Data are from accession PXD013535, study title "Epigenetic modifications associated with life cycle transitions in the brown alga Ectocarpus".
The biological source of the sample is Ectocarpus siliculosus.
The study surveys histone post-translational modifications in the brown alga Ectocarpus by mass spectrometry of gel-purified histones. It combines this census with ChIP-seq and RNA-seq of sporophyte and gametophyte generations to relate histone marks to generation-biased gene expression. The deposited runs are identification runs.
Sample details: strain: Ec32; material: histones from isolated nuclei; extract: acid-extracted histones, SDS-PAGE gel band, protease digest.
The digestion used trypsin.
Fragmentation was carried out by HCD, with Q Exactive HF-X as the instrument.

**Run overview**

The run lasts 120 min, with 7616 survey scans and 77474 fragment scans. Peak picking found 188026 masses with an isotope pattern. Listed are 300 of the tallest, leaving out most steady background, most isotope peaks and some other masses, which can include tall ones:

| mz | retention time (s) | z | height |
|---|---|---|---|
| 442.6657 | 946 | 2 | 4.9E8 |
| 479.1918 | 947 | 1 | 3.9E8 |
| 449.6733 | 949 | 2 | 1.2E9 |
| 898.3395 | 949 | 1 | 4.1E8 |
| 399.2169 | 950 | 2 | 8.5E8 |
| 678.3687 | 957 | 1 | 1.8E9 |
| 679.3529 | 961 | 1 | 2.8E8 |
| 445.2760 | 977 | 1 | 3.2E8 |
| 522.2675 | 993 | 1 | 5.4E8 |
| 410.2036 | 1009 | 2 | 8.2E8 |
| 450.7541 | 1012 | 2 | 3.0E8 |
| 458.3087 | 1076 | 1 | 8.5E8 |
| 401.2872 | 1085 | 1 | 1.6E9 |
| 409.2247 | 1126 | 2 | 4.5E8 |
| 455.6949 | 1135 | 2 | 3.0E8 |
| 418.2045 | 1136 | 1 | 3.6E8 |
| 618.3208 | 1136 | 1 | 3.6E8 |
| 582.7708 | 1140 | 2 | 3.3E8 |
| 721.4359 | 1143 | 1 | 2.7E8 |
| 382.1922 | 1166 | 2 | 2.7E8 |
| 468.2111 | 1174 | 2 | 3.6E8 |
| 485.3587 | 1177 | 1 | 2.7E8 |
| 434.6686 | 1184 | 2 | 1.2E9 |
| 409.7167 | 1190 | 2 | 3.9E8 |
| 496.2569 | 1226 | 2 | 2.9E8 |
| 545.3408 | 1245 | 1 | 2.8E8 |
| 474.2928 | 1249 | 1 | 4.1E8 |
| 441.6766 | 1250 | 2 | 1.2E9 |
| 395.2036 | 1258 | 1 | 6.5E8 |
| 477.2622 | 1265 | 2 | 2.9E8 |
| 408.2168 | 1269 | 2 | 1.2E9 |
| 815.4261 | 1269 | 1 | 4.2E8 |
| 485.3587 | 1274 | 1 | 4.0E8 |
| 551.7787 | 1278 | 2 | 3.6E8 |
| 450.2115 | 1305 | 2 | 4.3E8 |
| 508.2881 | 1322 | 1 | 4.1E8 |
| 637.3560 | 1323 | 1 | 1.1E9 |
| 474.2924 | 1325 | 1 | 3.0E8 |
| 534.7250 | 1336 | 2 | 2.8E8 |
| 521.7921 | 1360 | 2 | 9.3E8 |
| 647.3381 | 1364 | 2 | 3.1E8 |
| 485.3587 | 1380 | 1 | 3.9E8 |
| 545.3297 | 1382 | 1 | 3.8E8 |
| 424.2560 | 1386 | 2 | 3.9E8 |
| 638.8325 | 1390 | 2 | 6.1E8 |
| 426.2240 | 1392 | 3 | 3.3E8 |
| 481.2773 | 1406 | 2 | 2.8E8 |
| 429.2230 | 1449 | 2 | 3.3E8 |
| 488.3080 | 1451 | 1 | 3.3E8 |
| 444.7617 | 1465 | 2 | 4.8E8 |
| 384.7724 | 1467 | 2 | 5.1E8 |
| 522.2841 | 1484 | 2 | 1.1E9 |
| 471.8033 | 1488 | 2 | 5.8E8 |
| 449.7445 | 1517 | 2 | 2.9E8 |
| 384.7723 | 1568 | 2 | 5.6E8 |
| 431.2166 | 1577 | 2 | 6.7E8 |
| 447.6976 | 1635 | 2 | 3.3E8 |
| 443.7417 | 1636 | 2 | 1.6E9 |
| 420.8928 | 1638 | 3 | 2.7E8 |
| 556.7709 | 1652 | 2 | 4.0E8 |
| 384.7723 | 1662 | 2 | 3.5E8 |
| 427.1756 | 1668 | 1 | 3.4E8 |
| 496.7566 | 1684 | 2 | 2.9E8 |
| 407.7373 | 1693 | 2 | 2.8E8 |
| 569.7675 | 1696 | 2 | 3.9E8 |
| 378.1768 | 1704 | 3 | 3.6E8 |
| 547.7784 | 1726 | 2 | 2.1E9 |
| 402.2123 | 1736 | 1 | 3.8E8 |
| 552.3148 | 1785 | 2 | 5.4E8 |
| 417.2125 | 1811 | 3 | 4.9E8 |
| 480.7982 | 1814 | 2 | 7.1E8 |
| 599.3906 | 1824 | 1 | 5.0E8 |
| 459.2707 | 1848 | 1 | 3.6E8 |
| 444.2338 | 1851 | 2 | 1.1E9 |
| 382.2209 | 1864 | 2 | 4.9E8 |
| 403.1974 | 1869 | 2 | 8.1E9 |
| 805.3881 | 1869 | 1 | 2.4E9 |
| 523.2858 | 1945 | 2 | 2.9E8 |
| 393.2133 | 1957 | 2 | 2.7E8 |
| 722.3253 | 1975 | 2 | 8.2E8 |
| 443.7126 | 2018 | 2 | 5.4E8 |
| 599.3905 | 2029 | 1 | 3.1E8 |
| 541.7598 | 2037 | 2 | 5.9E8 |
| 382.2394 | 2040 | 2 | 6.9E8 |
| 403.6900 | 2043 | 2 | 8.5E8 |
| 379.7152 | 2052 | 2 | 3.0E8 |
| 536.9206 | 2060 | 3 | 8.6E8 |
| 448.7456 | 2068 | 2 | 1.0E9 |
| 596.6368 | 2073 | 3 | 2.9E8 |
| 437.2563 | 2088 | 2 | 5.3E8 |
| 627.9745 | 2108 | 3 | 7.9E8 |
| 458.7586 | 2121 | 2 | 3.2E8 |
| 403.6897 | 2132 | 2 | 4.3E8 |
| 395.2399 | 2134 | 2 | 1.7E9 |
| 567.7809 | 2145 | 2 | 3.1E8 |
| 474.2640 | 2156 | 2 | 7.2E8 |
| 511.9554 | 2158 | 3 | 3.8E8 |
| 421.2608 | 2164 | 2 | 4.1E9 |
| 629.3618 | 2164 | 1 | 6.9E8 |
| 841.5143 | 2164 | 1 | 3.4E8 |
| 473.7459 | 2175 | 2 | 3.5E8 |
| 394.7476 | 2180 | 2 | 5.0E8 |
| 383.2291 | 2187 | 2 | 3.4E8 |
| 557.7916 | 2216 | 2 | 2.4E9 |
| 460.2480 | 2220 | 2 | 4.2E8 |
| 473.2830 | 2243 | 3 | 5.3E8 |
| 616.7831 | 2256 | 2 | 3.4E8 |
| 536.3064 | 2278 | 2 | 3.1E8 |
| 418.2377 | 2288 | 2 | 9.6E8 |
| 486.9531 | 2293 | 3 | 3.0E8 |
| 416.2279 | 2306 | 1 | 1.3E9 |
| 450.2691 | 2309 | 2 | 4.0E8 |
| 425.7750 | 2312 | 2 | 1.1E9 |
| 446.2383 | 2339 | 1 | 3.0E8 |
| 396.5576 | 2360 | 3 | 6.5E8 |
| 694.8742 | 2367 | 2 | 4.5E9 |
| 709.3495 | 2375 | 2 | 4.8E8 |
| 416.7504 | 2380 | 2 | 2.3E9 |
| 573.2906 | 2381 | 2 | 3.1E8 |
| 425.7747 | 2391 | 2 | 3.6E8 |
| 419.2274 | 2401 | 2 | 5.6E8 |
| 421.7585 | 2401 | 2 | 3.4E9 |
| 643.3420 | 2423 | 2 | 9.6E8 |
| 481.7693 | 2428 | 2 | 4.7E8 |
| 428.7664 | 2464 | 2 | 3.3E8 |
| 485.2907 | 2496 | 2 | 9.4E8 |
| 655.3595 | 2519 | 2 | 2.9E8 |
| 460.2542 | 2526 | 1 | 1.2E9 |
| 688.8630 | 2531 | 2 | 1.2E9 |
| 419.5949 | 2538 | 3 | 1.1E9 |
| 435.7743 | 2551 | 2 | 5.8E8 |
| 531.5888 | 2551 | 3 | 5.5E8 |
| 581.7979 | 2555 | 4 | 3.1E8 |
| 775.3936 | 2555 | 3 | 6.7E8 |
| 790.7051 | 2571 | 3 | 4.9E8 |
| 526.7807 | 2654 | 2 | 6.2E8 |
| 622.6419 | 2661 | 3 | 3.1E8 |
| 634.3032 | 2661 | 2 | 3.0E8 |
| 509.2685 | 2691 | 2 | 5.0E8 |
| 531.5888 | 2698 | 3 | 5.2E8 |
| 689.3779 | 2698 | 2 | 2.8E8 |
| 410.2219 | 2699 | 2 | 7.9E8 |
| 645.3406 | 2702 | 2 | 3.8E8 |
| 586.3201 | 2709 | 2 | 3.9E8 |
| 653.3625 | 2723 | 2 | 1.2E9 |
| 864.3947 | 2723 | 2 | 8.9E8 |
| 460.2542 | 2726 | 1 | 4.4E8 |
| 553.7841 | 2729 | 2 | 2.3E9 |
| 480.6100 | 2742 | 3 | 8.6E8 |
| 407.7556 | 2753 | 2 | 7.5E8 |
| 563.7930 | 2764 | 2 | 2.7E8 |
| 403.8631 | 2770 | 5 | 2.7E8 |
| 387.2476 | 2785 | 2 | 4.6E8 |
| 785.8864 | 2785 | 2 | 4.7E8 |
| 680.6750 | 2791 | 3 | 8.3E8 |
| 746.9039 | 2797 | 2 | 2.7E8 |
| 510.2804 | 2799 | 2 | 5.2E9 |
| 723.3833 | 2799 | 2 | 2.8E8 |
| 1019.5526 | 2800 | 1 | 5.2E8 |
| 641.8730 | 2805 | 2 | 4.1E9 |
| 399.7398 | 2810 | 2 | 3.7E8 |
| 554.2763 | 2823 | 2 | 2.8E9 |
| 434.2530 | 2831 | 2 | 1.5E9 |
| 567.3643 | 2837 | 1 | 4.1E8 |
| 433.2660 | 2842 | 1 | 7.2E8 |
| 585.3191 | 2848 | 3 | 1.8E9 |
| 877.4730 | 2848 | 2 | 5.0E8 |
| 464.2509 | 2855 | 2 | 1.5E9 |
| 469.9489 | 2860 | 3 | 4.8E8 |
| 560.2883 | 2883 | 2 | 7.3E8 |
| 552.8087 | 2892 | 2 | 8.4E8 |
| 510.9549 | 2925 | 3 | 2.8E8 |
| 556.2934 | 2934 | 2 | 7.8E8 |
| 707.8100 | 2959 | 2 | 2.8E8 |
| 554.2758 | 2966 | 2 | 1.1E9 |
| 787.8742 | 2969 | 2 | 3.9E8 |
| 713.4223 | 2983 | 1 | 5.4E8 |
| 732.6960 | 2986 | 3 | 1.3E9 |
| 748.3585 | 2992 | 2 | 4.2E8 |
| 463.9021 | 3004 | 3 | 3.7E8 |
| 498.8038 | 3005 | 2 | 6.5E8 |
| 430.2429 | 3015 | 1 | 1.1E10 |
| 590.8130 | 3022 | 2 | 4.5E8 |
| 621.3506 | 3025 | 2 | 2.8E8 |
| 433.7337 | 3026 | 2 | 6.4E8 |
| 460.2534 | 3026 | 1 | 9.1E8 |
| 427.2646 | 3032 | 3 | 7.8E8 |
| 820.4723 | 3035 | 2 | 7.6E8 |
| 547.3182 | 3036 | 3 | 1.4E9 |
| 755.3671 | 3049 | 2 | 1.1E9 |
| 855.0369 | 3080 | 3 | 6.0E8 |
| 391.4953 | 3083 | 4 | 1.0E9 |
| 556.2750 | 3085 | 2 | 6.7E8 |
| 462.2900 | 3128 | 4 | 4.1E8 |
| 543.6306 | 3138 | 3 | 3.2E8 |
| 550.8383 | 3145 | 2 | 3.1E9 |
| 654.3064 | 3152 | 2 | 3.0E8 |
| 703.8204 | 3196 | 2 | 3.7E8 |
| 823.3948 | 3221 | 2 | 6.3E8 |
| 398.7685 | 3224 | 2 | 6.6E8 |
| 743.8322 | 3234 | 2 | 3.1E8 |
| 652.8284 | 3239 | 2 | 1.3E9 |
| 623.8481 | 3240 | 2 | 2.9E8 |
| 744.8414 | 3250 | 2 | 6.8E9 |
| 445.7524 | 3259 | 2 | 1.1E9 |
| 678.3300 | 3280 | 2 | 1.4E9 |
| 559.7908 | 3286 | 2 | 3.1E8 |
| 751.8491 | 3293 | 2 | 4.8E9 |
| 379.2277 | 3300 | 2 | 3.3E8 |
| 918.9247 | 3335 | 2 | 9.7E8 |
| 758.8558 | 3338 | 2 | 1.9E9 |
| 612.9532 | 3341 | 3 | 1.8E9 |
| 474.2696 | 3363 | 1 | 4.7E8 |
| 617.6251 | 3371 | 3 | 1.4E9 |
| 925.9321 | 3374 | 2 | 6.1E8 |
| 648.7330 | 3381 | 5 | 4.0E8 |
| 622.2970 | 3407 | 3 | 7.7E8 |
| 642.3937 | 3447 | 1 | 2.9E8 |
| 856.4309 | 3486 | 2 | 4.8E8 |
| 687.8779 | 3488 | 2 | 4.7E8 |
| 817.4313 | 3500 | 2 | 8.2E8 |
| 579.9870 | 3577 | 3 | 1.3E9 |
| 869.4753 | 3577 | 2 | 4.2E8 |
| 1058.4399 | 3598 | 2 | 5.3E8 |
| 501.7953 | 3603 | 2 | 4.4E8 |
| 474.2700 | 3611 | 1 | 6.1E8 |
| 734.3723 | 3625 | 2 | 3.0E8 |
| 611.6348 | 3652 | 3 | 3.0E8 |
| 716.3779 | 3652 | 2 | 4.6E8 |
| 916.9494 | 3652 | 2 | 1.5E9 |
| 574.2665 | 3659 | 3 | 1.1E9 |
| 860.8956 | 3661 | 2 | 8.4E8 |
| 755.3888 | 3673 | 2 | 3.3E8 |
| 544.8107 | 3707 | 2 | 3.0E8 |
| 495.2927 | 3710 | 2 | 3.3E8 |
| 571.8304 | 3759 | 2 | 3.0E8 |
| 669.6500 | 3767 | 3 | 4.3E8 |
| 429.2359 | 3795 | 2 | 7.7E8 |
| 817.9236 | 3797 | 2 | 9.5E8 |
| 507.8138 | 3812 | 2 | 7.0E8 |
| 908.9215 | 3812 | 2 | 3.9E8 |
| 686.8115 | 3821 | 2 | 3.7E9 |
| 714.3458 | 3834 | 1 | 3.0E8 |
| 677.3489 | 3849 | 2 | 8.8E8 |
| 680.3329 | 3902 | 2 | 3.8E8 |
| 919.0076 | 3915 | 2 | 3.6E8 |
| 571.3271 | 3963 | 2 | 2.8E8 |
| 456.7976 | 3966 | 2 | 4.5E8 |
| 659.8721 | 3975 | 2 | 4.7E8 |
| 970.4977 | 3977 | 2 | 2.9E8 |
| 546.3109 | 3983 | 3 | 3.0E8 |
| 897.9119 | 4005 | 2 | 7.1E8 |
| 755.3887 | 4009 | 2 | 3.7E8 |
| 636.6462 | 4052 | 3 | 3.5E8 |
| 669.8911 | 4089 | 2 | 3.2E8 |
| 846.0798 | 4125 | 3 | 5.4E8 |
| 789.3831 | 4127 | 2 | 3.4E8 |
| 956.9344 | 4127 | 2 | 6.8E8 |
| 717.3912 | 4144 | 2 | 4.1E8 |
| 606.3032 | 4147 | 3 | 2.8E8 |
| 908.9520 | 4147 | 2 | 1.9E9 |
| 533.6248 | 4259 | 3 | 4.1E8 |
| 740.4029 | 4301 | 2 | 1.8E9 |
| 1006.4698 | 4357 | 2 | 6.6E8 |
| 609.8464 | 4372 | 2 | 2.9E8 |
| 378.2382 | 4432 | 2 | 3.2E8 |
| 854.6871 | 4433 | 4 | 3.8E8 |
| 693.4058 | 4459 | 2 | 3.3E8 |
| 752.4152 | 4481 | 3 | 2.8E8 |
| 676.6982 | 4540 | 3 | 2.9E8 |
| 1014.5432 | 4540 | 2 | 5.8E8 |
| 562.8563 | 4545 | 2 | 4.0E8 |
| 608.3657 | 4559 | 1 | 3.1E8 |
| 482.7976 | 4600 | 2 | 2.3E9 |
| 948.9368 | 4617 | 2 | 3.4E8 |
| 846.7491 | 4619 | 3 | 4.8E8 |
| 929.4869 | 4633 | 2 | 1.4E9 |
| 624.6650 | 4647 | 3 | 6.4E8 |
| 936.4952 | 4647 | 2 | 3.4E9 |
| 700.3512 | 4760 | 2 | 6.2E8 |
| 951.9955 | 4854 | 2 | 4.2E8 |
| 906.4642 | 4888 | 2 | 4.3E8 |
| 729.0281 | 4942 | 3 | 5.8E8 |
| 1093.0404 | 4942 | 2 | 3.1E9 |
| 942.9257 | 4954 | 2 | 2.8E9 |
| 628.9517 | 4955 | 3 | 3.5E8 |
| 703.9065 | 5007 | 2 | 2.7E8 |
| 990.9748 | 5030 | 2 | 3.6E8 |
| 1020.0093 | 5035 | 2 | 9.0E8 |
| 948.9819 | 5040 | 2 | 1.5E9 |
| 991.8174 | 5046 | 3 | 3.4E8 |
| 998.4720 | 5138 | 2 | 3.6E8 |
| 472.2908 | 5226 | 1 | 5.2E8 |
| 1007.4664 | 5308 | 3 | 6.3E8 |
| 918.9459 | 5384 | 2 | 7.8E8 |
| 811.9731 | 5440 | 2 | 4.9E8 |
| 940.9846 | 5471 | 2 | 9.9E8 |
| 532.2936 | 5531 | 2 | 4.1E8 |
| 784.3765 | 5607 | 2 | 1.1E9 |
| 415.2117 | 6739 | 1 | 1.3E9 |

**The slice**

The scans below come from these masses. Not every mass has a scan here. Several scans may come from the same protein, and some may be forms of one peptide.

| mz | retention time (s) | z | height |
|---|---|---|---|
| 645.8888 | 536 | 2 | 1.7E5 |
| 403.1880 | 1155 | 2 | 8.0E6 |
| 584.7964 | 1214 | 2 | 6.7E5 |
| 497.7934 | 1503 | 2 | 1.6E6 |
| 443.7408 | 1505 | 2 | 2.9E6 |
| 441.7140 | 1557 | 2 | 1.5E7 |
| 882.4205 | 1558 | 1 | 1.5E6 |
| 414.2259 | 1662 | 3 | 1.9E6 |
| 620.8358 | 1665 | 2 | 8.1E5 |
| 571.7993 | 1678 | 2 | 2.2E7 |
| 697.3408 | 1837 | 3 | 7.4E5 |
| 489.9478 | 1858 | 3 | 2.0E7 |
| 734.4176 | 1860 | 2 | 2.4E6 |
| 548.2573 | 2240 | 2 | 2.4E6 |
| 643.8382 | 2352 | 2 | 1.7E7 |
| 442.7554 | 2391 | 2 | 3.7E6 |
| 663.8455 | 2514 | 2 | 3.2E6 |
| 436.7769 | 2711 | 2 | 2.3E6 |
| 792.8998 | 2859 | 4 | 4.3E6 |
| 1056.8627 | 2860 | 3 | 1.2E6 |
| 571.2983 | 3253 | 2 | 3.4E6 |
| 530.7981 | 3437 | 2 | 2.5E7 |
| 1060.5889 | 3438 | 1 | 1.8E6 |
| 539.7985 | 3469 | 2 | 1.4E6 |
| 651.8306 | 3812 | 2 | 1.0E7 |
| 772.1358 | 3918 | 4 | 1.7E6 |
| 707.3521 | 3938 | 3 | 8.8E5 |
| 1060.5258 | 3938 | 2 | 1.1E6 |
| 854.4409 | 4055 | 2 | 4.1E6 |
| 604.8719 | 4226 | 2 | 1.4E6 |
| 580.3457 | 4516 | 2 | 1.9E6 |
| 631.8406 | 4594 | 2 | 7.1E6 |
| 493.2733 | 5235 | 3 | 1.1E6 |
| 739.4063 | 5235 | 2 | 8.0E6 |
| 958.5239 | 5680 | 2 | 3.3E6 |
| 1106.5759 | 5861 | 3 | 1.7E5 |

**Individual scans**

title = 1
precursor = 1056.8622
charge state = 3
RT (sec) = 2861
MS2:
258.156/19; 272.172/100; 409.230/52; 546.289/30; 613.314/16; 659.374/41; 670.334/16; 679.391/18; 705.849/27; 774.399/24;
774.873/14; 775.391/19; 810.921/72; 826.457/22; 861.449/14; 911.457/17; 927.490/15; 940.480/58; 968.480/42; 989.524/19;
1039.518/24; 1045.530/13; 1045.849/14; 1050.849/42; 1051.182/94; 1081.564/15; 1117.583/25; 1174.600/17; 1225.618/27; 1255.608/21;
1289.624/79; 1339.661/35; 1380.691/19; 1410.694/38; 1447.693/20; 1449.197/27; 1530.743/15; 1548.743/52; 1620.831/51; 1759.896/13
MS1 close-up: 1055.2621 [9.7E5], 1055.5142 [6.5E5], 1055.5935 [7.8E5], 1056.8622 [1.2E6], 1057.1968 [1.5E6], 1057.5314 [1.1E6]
Annotation: none
Proposed peptides: unassigned

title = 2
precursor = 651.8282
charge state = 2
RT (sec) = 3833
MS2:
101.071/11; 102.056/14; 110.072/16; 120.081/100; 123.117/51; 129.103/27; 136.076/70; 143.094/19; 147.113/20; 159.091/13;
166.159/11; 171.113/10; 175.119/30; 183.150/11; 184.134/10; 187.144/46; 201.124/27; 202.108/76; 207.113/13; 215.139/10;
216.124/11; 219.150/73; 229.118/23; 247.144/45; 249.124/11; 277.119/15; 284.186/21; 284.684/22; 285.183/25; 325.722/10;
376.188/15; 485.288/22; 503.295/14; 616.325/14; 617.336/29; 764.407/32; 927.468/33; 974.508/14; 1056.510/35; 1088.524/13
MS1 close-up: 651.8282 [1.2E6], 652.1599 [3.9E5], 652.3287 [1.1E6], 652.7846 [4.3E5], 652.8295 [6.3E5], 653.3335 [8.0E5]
Annotation:
ion	m/z
imm F	120.081
a2	219.150
imm Y	136.076
b2	247.144
y9	1056.510
y8	927.468
y7	764.407
y1	175.119
y6	617.336
internal IS	201.124
y5-H2O	485.288
internal FE	277.119
b3	376.188
y5	503.295
imm E	102.056
internal FE-CO	249.124
Proposed peptides:
1) VFEYFNGAISR | 99%
Source protein: Uncharacterized protein (Esi_0013_0059, D8LE75)

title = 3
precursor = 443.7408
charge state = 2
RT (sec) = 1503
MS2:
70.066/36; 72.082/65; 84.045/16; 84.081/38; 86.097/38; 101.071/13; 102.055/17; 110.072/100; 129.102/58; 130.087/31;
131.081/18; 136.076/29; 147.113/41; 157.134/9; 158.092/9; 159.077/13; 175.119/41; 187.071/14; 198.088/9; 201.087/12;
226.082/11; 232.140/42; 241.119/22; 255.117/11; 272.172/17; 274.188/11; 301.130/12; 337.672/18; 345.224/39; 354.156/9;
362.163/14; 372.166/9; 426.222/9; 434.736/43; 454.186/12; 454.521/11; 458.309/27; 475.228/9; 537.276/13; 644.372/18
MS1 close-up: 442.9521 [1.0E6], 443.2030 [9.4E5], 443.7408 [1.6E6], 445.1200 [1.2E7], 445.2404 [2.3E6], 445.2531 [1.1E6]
Annotation:
ion	m/z
imm V	72.082
precursor-H2O++	434.736
y1	175.119
y3	345.224
imm L/I	86.097
y4	458.309
y6	644.372
imm E	102.055
imm E-H2O	84.045
a1	101.071
b2-NH3	226.082
y2	274.188
y1-NH3	158.092
Proposed peptides:
1) QNGEIAVR | 99%
Source protein: Soluble pyridine nucleotide transhydrogenase (Esi_0014_0002, D8LER9)

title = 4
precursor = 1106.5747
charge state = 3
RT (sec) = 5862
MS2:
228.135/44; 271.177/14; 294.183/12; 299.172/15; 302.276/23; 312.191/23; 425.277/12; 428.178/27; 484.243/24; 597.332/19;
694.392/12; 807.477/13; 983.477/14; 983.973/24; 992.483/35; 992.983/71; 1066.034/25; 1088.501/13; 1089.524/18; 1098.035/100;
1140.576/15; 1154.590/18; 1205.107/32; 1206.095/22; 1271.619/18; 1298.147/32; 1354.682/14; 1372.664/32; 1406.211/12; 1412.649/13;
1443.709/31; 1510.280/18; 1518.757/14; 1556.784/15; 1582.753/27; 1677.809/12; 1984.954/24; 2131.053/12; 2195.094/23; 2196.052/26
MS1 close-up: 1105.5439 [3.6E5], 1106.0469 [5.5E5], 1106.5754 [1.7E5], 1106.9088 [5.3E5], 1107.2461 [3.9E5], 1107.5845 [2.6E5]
Annotation:
ion	m/z
y20++	1098.035
b3	228.135
y22++	1205.107
y23++	1298.147
y14	1582.753
y20-CH4SO++	1066.034
y20	2195.094
internal PLT	312.191
y21++	1154.590
y20-NH3++	1089.524
y27++	1510.280
b4	299.172
a4	271.177
y24++	1354.682
y14-CH4SO	1518.757
y12	1412.649
internal PLTL	425.277
internal PLT-H2O	294.183
Proposed peptides:
1) VAGAPLTLWTIPEISSVGLTEEQAFAEGM(ox)RK | 90%
Source protein: Soluble pyridine nucleotide transhydrogenase (Esi_0014_0002, D8LER9)

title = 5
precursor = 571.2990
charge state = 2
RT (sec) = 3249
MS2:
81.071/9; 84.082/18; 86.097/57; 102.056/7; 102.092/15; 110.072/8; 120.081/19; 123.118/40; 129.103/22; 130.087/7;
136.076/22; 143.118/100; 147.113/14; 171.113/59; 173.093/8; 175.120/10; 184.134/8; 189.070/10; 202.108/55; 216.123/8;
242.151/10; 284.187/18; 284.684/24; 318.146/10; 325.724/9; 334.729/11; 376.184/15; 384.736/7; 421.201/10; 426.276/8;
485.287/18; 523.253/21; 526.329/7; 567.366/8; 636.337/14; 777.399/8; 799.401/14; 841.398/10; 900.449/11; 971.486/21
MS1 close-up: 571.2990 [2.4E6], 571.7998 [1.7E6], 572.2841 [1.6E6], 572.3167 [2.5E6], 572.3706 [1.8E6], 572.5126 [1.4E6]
Annotation:
ion	m/z
a2	143.118
b2	171.113
imm L/I	86.097
y1-H2O	129.103
imm Y	136.076
y4	523.253
y8	971.486
imm F	120.081
imm K-NH3	84.082
y3	376.184
y6	799.401
y5	636.337
y1	147.113
y7	900.449
b3	242.151
internal AT	173.093
y1-NH3	130.087
Proposed peptides:
1) AVATYLFNDK | 99%
Source protein: Soluble pyridine nucleotide transhydrogenase (Esi_0014_0002, D8LER9)

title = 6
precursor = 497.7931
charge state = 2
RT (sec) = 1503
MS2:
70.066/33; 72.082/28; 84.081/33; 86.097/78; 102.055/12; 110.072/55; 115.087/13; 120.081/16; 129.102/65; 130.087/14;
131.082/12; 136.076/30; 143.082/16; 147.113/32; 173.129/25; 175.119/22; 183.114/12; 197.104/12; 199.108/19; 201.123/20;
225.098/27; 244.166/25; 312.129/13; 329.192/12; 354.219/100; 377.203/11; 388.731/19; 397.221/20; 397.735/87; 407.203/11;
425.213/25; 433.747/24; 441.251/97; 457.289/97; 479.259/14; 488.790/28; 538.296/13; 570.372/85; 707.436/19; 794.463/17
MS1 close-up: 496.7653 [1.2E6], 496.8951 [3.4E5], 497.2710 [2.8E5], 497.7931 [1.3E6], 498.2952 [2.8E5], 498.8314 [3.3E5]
Annotation: none
Proposed peptides: no peptide assigned

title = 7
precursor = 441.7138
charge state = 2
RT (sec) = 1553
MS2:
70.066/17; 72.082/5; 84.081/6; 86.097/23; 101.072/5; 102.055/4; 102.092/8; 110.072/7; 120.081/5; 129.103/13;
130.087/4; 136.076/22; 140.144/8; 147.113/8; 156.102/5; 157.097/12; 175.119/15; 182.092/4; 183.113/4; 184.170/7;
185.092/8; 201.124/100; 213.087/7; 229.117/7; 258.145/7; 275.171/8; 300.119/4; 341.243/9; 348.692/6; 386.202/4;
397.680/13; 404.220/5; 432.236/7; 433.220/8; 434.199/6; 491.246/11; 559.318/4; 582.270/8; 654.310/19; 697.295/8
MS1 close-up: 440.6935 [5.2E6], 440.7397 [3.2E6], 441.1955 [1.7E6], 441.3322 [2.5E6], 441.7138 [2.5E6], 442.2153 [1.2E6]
Annotation:
ion	m/z
a2	201.124
imm L/I	86.097
imm Y	136.076
y5	654.310
y1-H2O	129.103
y4	491.246
y2	275.171
y1	147.113
b2	229.117
y2-NH3	258.145
imm K-NH3	84.081
imm Q	101.072
y3-H2O	386.202
imm E	102.055
y1-NH3	130.087
Proposed peptides:
1) DIYSEQK | 85%
2) none of these | 15%
Source protein: Heat shock protein 40 (Hsp, D8LFN1)

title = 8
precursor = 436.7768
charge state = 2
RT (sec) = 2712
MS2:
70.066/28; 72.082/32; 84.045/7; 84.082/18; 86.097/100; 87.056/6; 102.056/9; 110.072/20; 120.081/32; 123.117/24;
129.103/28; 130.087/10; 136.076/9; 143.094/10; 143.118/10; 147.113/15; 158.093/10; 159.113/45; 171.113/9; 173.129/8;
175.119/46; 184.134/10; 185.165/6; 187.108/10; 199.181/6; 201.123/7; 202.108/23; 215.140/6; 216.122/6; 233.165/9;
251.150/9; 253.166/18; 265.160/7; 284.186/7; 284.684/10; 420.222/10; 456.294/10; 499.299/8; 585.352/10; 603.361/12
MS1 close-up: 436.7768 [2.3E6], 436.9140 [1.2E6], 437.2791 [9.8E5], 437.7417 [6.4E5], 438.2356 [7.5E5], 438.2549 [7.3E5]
Annotation:
ion	m/z
imm L/I	86.097
y1	175.119
imm F	120.081
imm P	70.066
b2-NH3	253.166
y5	603.361
y4	456.294
b5	585.352
y1-NH3	158.093
Proposed peptides:
1) LRFPALR | 99%
Source protein: Soluble pyridine nucleotide transhydrogenase (Esi_0014_0002, D8LER9)

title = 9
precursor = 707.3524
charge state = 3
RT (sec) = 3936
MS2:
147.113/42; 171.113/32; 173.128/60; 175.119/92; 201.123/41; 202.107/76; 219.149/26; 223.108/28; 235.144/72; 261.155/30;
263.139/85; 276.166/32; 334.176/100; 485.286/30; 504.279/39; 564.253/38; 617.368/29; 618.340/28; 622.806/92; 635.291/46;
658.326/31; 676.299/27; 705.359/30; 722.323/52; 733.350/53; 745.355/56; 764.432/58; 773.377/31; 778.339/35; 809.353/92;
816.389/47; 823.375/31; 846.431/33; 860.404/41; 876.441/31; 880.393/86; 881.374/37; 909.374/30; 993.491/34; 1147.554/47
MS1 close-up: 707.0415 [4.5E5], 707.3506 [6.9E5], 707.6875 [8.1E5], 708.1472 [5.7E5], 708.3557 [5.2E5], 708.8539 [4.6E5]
Annotation:
ion	m/z
b3	334.176
y13++	622.806
y1	175.119
y8	809.353
y9	880.393
b2	263.139
a2	235.144
internal VT-CO	173.128
y8-CH4SO	745.355
y7	722.323
y12	1147.554
y9-CH4SO	816.389
y6	635.291
internal VT	201.123
b5	504.279
y5	564.253
internal IG	171.113
b9	876.441
y7-CH4SO	658.326
Proposed peptides:
1) VYAIGDVTGPPGLASSAQM(ox)GGR | 99%
Source protein: Soluble pyridine nucleotide transhydrogenase (Esi_0014_0002, D8LER9)

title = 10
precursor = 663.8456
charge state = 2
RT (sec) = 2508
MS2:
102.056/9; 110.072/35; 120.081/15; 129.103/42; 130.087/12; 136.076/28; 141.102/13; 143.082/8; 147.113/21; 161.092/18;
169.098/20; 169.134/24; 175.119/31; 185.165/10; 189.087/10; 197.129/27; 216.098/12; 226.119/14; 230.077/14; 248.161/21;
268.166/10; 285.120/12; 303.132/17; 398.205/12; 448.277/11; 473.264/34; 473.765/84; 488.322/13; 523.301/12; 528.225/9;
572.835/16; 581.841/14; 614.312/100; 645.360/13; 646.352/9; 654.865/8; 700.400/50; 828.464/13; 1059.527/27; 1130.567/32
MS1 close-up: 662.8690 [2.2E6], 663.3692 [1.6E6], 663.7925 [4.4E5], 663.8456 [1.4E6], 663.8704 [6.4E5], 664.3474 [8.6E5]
Annotation:
ion	m/z
y11++	614.312
y6	700.400
y10	1130.567
y1	175.119
y9	1059.527
b2	197.129
a2	169.134
internal PAG	226.119
y7	828.464
y4	488.322
b3	268.166
internal PAGC(pam)Q	528.225
Proposed peptides:
1) VPAGC(pam)QPDTVLR | 75%
2) none of these | 25%
Source protein: Heat shock protein 40 (Hsp, D8LFN1), if the peptide is right

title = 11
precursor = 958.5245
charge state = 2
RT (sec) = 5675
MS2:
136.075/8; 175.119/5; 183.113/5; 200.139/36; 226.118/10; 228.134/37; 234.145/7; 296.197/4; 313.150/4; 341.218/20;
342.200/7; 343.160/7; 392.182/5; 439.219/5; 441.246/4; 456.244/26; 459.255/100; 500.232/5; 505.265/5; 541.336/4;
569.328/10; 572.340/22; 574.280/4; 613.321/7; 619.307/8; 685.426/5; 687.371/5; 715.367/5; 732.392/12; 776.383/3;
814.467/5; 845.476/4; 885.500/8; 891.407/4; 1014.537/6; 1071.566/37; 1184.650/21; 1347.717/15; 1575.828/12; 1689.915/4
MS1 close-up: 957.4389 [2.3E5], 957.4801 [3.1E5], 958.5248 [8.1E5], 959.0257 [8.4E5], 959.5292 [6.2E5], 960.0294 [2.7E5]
Annotation:
ion	m/z
y4	459.255
b2	228.134
y10	1071.566
a2	200.139
b4	456.244
y5	572.340
y11	1184.650
b3	341.218
y12	1347.717
b6	732.392
y14	1575.828
b5	569.328
internal PQ	226.118
imm Y	136.075
y8	885.500
internal LID	342.200
y2	234.145
y9	1014.537
b6-NH3	715.367
b4-NH3	439.219
internal DLY	392.182
y6	685.426
y7	814.467
internal IDLY	505.265
y4-H2O	441.246
internal PQS	313.150
b7	845.476
a5	541.336
Proposed peptides:
1) NLIDLYIGEAEILPQSK | 99%
Source protein: Soluble pyridine nucleotide transhydrogenase (Esi_0014_0002, D8LER9)

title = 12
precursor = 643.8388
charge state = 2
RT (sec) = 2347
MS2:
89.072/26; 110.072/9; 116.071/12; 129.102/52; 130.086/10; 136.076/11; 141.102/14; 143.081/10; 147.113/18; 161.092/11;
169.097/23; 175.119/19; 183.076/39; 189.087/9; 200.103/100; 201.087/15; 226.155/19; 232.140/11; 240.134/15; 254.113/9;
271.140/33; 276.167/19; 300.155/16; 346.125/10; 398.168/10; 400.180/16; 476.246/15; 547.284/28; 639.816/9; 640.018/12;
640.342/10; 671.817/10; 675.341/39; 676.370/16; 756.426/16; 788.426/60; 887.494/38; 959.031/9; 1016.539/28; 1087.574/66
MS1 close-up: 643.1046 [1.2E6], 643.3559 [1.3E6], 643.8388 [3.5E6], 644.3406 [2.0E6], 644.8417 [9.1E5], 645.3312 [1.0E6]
Annotation:
ion	m/z
b2	200.103
y10	1087.574
y7	788.426
b2-NH3	183.076
y6	675.341
y8	887.494
b3	271.140
y5	547.284
y9	1016.539
y2	276.167
y1	175.119
b4	400.180
internal AEV	300.155
internal AE	201.087
y4	476.246
internal AA	143.081
b3-NH3	254.113
Proposed peptides:
1) AQAEVLQAAETR | 99%
Source protein: Soluble pyridine nucleotide transhydrogenase (Esi_0014_0002, D8LER9)

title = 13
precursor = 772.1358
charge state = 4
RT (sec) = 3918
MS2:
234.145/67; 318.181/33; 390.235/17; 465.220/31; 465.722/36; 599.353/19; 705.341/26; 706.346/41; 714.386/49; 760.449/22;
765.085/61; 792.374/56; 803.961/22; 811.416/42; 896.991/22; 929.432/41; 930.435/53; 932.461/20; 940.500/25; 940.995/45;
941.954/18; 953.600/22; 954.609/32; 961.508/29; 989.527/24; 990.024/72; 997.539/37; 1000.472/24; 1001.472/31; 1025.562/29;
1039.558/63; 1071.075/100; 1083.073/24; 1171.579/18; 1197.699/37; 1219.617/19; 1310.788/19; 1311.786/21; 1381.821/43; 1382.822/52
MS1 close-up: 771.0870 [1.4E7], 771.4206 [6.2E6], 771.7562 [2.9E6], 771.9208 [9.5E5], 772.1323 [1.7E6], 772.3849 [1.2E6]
Annotation: none
Proposed peptides: none found

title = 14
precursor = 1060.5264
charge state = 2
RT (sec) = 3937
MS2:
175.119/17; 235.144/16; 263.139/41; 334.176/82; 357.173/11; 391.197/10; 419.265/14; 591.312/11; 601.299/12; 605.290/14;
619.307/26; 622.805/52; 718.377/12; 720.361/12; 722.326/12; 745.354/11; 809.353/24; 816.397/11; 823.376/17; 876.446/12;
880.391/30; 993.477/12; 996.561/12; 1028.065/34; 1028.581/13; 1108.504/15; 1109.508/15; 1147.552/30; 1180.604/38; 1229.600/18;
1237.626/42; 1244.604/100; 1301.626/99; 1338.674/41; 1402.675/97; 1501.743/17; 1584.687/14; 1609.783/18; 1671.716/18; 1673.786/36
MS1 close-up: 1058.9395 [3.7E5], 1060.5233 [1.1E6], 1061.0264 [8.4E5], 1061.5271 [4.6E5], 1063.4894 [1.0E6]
Same neutral mass as scan 9, at another charge and at about the same time. Recurring here: that scan's b3, b9, y1, y7, y8, y9, y12 and y13++.
Annotation:
ion	m/z
y13	1244.604
y14	1301.626
y15	1402.675
b3	334.176
y13++	622.805
y14-CH4SO	1237.626
b2	263.139
y15-CH4SO	1338.674
y13-CH4SO	1180.604
y18	1673.786
y9	880.391
y12	1147.552
b6	619.307
y8	809.353
y18-CH4SO	1609.783
y1	175.119
y16	1501.743
a2	235.144
y7	722.326
b7	718.377
b6-H2O	601.299
y10	993.477
b9	876.446
y9-CH4SO	816.397
y8-CH4SO	745.354
a6	591.312
Proposed peptides:
1) VYAIGDVTGPPGLASSAQM(ox)GGR | 99%
Source protein: Soluble pyridine nucleotide transhydrogenase (Esi_0014_0002, D8LER9)

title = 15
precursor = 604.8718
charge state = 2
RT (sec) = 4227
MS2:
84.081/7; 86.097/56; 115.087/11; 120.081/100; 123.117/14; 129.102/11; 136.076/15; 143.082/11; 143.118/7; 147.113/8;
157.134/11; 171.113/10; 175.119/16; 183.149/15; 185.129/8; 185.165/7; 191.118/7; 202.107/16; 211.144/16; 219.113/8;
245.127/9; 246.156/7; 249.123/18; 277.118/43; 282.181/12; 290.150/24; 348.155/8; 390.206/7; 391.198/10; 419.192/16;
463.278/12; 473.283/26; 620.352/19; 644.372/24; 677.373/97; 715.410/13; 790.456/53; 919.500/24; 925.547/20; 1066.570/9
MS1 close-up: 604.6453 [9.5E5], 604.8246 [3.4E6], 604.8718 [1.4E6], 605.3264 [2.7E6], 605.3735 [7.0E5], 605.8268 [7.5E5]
Annotation:
ion	m/z
imm L/I	86.097
y6	644.372
y9	925.547
y1	175.119
y7	715.410
y9++	463.278
b2	171.113
a2	143.118
Proposed peptides:
1) GLLPLAPGTTLR | 90%
Source protein: Uncharacterized protein (Esi_0064_0011, D8LR84)
Probably mixed in: AAFELGFGAVAR/2 at m/z 604.82, with b2 143.082, y2 246.156, b3 290.150, b4 419.192, y5 473.283, y6 620.352, y7 677.373, y8 790.456, y9 919.500, y10 1066.570

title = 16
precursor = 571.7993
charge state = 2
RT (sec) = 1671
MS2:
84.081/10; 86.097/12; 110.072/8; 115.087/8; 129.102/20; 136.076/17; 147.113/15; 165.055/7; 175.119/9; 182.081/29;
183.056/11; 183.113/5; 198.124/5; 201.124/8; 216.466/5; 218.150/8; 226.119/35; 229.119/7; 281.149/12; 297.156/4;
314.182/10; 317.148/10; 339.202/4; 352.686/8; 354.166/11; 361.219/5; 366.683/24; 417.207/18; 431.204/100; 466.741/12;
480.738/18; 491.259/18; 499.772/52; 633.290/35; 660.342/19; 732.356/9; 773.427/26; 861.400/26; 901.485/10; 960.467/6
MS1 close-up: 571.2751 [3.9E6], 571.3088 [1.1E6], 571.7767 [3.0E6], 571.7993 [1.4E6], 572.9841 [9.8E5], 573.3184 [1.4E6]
Annotation:
ion	m/z
y9++	499.772
y7	773.427
y6	660.342
y9-NH3++	491.259
imm L/I	86.097
y8	901.485
y1	175.119
y3	361.219
internal PQL	339.202
Proposed peptides:
1) GSPQLNNASVR | 99%
Source protein: Heat shock protein 40 (Hsp, D8LFN1)

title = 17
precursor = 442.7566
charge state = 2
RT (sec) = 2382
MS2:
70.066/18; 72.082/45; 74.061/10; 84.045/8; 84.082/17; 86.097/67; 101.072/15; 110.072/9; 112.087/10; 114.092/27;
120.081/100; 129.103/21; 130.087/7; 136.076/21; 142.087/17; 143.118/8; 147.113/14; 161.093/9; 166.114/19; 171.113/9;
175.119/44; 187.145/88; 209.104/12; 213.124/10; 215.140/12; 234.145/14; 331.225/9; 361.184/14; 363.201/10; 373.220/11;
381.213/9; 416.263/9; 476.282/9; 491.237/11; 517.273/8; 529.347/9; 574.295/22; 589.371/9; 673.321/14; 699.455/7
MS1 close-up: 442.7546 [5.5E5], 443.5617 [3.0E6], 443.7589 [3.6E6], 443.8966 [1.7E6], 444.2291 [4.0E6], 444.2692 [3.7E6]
Annotation: none
Proposed peptides: not identified

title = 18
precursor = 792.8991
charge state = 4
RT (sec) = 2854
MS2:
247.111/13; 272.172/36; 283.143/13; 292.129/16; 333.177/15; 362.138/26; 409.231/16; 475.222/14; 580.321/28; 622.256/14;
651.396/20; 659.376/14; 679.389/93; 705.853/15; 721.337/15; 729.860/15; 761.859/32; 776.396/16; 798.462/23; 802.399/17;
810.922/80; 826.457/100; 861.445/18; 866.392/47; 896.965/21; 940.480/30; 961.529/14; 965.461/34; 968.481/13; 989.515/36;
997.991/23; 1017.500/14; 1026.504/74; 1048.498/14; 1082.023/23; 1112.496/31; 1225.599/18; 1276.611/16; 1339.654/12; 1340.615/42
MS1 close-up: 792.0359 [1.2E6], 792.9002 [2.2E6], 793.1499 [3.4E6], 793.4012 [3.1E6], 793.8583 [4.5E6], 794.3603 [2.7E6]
Annotation:
ion	m/z
y18++	1026.504
y16++	940.480
y17++	997.991
b16++	861.445
y14++	802.399
y18-H2O++	1017.500
Proposed peptides:
1) SLNSTDLLATTGDYLRLW(kyn)SVDEQEPGGVK | 30%
2) none of these | 70%
Source protein: Uncharacterized protein (Esi_0064_0011, D8LR84), if the peptide is right

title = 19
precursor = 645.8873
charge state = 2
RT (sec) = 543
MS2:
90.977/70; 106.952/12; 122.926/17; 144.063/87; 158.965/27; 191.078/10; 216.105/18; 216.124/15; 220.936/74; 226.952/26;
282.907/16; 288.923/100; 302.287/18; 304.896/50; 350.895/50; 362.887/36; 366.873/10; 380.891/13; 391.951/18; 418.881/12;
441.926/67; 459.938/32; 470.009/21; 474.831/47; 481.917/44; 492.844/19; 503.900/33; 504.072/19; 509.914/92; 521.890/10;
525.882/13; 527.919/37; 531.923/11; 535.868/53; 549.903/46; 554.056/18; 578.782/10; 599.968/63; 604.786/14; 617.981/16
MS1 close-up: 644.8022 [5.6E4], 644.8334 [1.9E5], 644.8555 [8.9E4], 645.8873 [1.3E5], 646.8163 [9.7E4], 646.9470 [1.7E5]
Annotation: none
Proposed peptides: no peptide assigned

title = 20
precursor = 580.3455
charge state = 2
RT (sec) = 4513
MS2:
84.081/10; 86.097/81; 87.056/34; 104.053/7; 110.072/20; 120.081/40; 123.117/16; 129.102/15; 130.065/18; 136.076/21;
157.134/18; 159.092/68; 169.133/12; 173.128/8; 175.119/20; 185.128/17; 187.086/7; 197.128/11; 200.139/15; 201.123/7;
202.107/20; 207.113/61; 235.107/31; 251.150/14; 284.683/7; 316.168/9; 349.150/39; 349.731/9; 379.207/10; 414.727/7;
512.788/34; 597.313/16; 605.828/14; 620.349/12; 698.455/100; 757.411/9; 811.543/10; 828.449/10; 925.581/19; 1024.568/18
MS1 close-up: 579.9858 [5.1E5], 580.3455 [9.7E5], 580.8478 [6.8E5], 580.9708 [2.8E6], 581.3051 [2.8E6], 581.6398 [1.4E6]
Annotation:
ion	m/z
y6	698.455
imm L/I	86.097
a2	207.113
imm F	120.081
b3	349.150
imm N	87.056
b2	235.107
y1	175.119
y8	925.581
internal PV-CO	169.133
internal PV	197.128
y7	811.543
y6++	349.731
Proposed peptides:
1) SFNLPVIITR | 90%
Source protein: NAD(P)-binding domain-containing protein (Esi_0000_0124, D8LB01)
Probably mixed in: GSWTVWPVAHAINFR/3 at m/z 580.97, with y5 620.349, y6 757.411, y7 828.449, y9 1024.568

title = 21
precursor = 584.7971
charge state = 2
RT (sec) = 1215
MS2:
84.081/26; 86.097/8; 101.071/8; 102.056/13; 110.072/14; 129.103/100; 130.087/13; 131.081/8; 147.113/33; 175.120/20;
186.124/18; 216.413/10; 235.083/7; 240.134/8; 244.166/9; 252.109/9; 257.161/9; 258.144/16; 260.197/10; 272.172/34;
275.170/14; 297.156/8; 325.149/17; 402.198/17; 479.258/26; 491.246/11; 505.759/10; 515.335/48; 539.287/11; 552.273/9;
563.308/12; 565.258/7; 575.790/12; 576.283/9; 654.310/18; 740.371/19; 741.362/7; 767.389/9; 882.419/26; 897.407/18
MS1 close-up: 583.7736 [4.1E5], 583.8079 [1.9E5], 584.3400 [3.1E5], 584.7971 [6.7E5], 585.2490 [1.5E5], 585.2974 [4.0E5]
Relative to scan 7, this peptide measures about 286.17 Da heavier. Shared peaks include scan 7's y1, y2, y4 and y5.
Annotation:
ion	m/z
y1-H2O	129.103
y1	147.113
imm K-NH3	84.081
y7	882.419
y5	654.310
b4	402.198
b5++	258.144
y2	275.170
imm E	102.056
y1-NH3	130.087
precursor-H2O++	575.790
y4	491.246
y8++	505.759
precursor-NH3++	576.283
y2-H2O	257.161
y6	767.389
imm Q	101.071
imm L/I	86.097
a2	131.081
Proposed peptides:
1) TGKDIYSEQK | 99%
Source protein: Heat shock protein 40 (Hsp, D8LFN1)

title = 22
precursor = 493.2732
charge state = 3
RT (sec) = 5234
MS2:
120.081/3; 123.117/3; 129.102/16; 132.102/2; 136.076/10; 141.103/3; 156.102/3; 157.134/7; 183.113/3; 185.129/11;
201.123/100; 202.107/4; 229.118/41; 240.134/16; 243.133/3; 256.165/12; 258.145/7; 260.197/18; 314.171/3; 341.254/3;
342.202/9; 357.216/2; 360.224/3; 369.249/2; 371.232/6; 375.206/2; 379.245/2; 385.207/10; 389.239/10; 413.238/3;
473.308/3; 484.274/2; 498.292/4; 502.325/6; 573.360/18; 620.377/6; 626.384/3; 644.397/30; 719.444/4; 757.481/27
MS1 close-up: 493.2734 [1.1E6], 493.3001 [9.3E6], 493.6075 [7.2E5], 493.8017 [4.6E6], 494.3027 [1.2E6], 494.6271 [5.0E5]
Annotation:
ion	m/z
y1-H2O	129.102
imm Y	136.076
y5	620.377
y6	719.444
imm F	120.081
y4	473.308
y3	360.224
Proposed peptides:
1) GGPVGDLYVFLNVK | 90%
Source protein: Heat shock protein 40 (Hsp, D8LFN1)

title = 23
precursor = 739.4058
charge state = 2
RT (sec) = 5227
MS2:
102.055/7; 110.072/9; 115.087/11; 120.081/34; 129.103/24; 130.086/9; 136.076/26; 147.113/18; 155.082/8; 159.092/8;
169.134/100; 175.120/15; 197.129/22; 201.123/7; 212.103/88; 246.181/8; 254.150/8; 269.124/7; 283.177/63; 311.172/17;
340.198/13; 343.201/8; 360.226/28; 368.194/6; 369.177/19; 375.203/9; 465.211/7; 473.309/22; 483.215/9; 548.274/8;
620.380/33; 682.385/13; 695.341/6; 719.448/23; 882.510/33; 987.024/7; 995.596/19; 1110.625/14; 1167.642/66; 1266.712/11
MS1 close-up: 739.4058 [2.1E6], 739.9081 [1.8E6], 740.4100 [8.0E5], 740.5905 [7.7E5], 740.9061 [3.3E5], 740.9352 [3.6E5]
The same neutral mass as scan 22, at another charge and at about the same time. Shared peaks include scan 22's y3, y4, y5 and y6.
Annotation:
ion	m/z
internal PV-CO	169.134
b3	212.103
y10	1167.642
a4	283.177
imm F	120.081
y7	882.510
y5	620.380
y3	360.226
imm Y	136.076
y1-H2O	129.103
y6	719.448
internal PV	197.129
y4	473.309
internal PVGD	369.177
y8	995.596
y1	147.113
b4	311.172
y9	1110.625
y12++	682.385
a5	340.198
y11	1266.712
y1-NH3	130.086
b6	483.215
internal FLN	375.203
y2	246.181
internal GPV	254.150
internal GP	155.082
y3-NH3	343.201
b6-H2O	465.211
b5	368.194
Proposed peptides:
1) GGPVGDLYVFLNVK | 99%
Source protein: Heat shock protein 40 (Hsp, D8LFN1)

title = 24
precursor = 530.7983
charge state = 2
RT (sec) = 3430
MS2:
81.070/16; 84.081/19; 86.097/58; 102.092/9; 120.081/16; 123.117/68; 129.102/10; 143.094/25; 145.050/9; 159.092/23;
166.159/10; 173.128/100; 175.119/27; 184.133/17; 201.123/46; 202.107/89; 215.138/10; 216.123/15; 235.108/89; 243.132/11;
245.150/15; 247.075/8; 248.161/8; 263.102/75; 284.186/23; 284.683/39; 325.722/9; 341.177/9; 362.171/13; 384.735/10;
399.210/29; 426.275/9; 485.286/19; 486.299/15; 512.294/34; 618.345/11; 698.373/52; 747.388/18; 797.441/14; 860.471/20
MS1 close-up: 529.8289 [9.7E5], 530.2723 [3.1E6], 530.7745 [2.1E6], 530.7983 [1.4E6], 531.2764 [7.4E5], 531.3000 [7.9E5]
Annotation:
ion	m/z
a2	173.128
imm L/I	86.097
b2	201.123
y7	860.471
imm K-NH3	84.081
y6	747.388
y5	618.345
y1-H2O	129.102
y2	248.161
Proposed peptides:
1) SLLEELQTK | 99%
Source protein: Heat shock protein 40 (Hsp, D8LFN1)
Probably mixed in: DFVWLSHR/2 at m/z 530.27, with y1 175.119, b2 263.102, b3 362.171, y3 399.210, y4 512.294, y5 698.373, y6 797.441

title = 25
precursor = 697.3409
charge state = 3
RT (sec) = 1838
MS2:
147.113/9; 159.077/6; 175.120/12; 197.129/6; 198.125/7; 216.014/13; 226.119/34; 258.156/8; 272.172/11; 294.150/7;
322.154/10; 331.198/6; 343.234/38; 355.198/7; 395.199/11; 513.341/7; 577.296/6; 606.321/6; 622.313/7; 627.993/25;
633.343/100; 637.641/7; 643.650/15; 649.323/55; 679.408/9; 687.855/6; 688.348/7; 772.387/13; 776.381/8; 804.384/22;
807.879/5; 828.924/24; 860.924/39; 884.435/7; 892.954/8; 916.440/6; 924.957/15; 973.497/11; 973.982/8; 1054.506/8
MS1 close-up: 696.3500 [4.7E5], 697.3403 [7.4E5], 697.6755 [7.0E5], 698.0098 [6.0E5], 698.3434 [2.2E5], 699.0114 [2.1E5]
Annotation:
ion	m/z
y17+++	649.323
y15++	860.924
y15-CH4SO++	828.924
y14++	804.384
y16++	924.957
y14-CH4SO++	772.387
y3	395.199
y17++	973.497
y1	147.113
y16-CH4SO++	892.954
y6-H2O	776.381
y2	294.150
y3-CH4SO	331.198
y16-NH3++	916.440
Proposed peptides:
1) GSPQLNNASVRGDHYVTM(ox)K | 90%
Source protein: Heat shock protein 40 (Hsp, D8LFN1)

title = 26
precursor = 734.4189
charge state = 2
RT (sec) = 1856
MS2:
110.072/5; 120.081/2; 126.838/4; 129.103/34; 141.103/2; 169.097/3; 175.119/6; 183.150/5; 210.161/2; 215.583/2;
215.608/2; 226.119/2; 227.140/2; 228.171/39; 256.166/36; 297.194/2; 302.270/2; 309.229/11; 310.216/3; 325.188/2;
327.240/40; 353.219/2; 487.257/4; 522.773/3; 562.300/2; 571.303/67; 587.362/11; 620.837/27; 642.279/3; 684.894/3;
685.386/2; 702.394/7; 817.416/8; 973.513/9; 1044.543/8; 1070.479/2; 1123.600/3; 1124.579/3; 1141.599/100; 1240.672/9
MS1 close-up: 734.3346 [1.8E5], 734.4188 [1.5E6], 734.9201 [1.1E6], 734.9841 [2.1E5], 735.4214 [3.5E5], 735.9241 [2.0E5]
Annotation:
ion	m/z
y11	1141.599
y11++	571.303
b3	327.240
b2	228.171
y12++	620.837
b3-H2O	309.229
y5	587.362
y9	973.513
y12	1240.672
y7	817.416
y10	1044.543
y6	702.394
y1	175.119
y9++	487.257
y11-H2O	1123.600
y13++	684.894
y10++	522.773
internal PA	169.097
y11-NH3	1124.579
b3-NH3	310.216
internal PAG	226.119
internal VPAG	325.188
internal PA-CO	141.103
y11-H2O++	562.300
b2-H2O	210.161
Proposed peptides:
1) VKVPAGVDDGNKLR | 99%
Source protein: Heat shock protein 40 (Hsp, D8LFN1)

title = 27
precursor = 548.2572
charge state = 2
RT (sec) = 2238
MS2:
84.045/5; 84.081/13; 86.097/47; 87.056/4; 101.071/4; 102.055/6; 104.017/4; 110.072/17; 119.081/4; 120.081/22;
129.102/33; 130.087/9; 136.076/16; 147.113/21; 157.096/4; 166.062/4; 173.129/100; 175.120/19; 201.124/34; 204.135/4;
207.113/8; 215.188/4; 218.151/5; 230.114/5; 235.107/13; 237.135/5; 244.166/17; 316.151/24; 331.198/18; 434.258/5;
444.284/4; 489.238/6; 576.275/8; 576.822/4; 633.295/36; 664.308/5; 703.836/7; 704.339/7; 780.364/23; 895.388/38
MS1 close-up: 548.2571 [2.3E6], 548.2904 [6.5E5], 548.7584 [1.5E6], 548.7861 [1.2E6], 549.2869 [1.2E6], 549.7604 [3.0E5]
Annotation:
ion	m/z
a2	173.129
imm L/I	86.097
y8	895.388
y6	633.295
b2	201.124
b3	316.151
y7	780.364
imm F	120.081
y1	175.120
y5	576.275
y4	489.238
imm E	102.055
imm E-H2O	84.045
imm Q	101.071
Proposed peptides:
1) SLDFGSGQER | 99%
Source protein: Uncharacterized protein (Esi_0322_0006, D8LL49)

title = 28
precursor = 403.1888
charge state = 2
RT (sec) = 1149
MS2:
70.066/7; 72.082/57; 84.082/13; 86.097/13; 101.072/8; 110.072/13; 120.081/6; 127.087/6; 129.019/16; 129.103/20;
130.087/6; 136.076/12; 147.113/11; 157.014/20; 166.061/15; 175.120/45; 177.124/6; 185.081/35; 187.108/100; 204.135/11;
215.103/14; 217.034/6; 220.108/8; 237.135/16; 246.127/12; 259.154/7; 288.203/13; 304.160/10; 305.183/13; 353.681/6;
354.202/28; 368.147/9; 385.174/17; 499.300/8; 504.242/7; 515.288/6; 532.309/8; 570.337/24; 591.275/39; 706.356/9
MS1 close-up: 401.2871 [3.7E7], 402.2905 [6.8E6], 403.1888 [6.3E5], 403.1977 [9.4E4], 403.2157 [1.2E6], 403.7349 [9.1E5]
Annotation:
ion	m/z
a2	187.108
imm V	72.082
y1	175.120
y5	591.275
b2	215.103
y2	304.160
y4	504.242
Proposed peptides:
1) DVSAEER | 65%
2) none of these | 35%
Source protein: Heat shock protein 40 (Hsp, D8LFN1), if the peptide is right

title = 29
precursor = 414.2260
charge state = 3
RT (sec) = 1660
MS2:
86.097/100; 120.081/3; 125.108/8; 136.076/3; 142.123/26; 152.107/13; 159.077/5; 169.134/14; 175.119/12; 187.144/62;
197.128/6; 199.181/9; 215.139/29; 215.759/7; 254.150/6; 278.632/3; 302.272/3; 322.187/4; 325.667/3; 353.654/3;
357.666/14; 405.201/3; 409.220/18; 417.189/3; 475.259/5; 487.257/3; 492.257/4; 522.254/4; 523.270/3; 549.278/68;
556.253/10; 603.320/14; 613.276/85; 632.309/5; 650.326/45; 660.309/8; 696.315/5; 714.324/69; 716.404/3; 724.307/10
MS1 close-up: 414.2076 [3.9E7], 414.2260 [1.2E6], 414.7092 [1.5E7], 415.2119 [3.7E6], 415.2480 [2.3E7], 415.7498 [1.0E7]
Annotation:
ion	m/z
imm L/I	86.097
y7++	409.220
a2	169.134
y1	175.119
b2	197.128
y9++	487.257
Proposed peptides:
1) VPAGVDDGNKLR | 90%
Source protein: Heat shock protein 40 (Hsp, D8LFN1)

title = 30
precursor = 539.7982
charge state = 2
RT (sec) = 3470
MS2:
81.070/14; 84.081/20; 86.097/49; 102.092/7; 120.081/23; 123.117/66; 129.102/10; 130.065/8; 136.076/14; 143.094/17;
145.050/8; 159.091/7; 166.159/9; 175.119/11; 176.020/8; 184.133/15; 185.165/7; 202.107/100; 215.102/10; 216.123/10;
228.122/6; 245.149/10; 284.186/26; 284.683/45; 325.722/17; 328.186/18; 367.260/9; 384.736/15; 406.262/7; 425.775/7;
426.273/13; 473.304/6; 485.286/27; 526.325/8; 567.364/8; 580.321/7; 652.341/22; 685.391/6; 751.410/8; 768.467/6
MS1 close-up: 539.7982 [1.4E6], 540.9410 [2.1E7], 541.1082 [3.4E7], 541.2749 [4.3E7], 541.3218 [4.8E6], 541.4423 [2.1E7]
Annotation:
ion	m/z
imm L/I	86.097
y6	652.341
b3	328.186
imm Y	136.076
y1	175.119
b2	215.102
y7	751.410
b6-H2O	685.391
Proposed peptides:
1) VDLVLYSGGR | 90%
Source protein: Soluble pyridine nucleotide transhydrogenase (Esi_0014_0002, D8LER9)

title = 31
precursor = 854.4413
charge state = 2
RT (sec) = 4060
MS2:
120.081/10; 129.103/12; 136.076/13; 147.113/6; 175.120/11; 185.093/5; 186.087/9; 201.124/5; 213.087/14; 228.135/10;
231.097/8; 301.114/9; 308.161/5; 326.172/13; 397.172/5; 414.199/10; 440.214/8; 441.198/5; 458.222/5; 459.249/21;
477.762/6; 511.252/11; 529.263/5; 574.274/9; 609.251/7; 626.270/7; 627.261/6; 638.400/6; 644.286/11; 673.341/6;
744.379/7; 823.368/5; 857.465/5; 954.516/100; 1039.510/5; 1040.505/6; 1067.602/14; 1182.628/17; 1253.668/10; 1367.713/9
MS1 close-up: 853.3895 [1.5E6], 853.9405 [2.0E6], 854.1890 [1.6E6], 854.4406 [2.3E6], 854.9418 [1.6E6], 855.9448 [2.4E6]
Annotation: none
Proposed peptides: no peptide assigned

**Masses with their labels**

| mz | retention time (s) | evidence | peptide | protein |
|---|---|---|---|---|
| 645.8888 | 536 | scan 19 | unknown | - |
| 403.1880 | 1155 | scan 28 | DVSAEER (uncertain) | Hsp, if the peptide is right |
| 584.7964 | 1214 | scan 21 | TGKDIYSEQK | Hsp |
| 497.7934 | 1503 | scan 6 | unknown | - |
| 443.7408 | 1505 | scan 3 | QNGEIAVR | Soluble pyridine nucleotide transhydrogenase (D8LER9) |
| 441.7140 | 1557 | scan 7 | DIYSEQK | Hsp |
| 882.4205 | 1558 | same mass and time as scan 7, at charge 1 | DIYSEQK | Hsp |
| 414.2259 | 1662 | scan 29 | VPAGVDDGNKLR | Hsp |
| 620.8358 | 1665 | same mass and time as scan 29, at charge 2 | VPAGVDDGNKLR | Hsp |
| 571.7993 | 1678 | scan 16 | GSPQLNNASVR | Hsp |
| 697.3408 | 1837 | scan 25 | GSPQLNNASVRGDHYVTM(ox)K | Hsp |
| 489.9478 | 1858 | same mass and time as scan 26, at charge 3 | VKVPAGVDDGNKLR | Hsp |
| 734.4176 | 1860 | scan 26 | VKVPAGVDDGNKLR | Hsp |
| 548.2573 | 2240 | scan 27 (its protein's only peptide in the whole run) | SLDFGSGQER | Uncharacterized protein (D8LL49) (rests on one peptide) |
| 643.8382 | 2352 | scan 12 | AQAEVLQAAETR | Soluble pyridine nucleotide transhydrogenase (D8LER9) |
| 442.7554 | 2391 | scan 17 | unknown | - |
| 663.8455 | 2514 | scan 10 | VPAGC(pam)QPDTVLR (uncertain) | Hsp, if the peptide is right |
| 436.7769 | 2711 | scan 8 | LRFPALR | Soluble pyridine nucleotide transhydrogenase (D8LER9) |
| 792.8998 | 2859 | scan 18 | SLNSTDLLATTGDYLRLW(kyn)SVDEQEPGGVK (only a guess) | Uncharacterized protein (D8LR84), if the peptide is right |
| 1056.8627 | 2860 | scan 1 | unknown | - |
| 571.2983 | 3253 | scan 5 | AVATYLFNDK | Soluble pyridine nucleotide transhydrogenase (D8LER9) |
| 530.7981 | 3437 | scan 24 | SLLEELQTK | Hsp |
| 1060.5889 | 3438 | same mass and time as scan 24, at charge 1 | SLLEELQTK | Hsp |
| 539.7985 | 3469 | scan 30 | VDLVLYSGGR | Soluble pyridine nucleotide transhydrogenase (D8LER9) |
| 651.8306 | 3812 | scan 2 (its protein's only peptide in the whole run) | VFEYFNGAISR | Uncharacterized protein (D8LE75) (rests on one peptide) |
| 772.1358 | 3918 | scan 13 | unknown | - |
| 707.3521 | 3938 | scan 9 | VYAIGDVTGPPGLASSAQM(ox)GGR | Soluble pyridine nucleotide transhydrogenase (D8LER9) |
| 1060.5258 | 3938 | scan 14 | VYAIGDVTGPPGLASSAQM(ox)GGR | Soluble pyridine nucleotide transhydrogenase (D8LER9) |
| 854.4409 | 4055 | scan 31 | unknown | - |
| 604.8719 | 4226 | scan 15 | GLLPLAPGTTLR | Uncharacterized protein (D8LR84) |
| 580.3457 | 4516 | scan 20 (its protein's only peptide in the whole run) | SFNLPVIITR | NAD(P)-binding domain-containing protein (D8LB01) (rests on one peptide) |
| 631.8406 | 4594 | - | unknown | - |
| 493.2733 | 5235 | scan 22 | GGPVGDLYVFLNVK | Hsp |
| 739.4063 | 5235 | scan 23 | GGPVGDLYVFLNVK | Hsp |
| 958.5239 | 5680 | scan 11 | NLIDLYIGEAEILPQSK | Soluble pyridine nucleotide transhydrogenase (D8LER9) |
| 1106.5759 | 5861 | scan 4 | VAGAPLTLWTIPEISSVGLTEEQAFAEGM(ox)RK | Soluble pyridine nucleotide transhydrogenase (D8LER9) |

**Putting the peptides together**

- Scans 3, 4, 5, 8, 9, 11, 12, 14 and 30: 8 peptides of Soluble pyridine nucleotide transhydrogenase (Esi_0014_0002, D8LER9). These scans cover residues 4-22, 28-44, 51-58, 170-179, 214-245 and 317-347 of its 403 residues.
- Scans 7, 16, 21, 22, 23, 24, 25, 26 and 29: 8 peptides of Heat shock protein 40 (Hsp, D8LFN1). These scans cover residues 322-335, 346-359, 367-376, 418-436 and 449-457 of its 480 residues. Scans 10 and 28 may belong here too.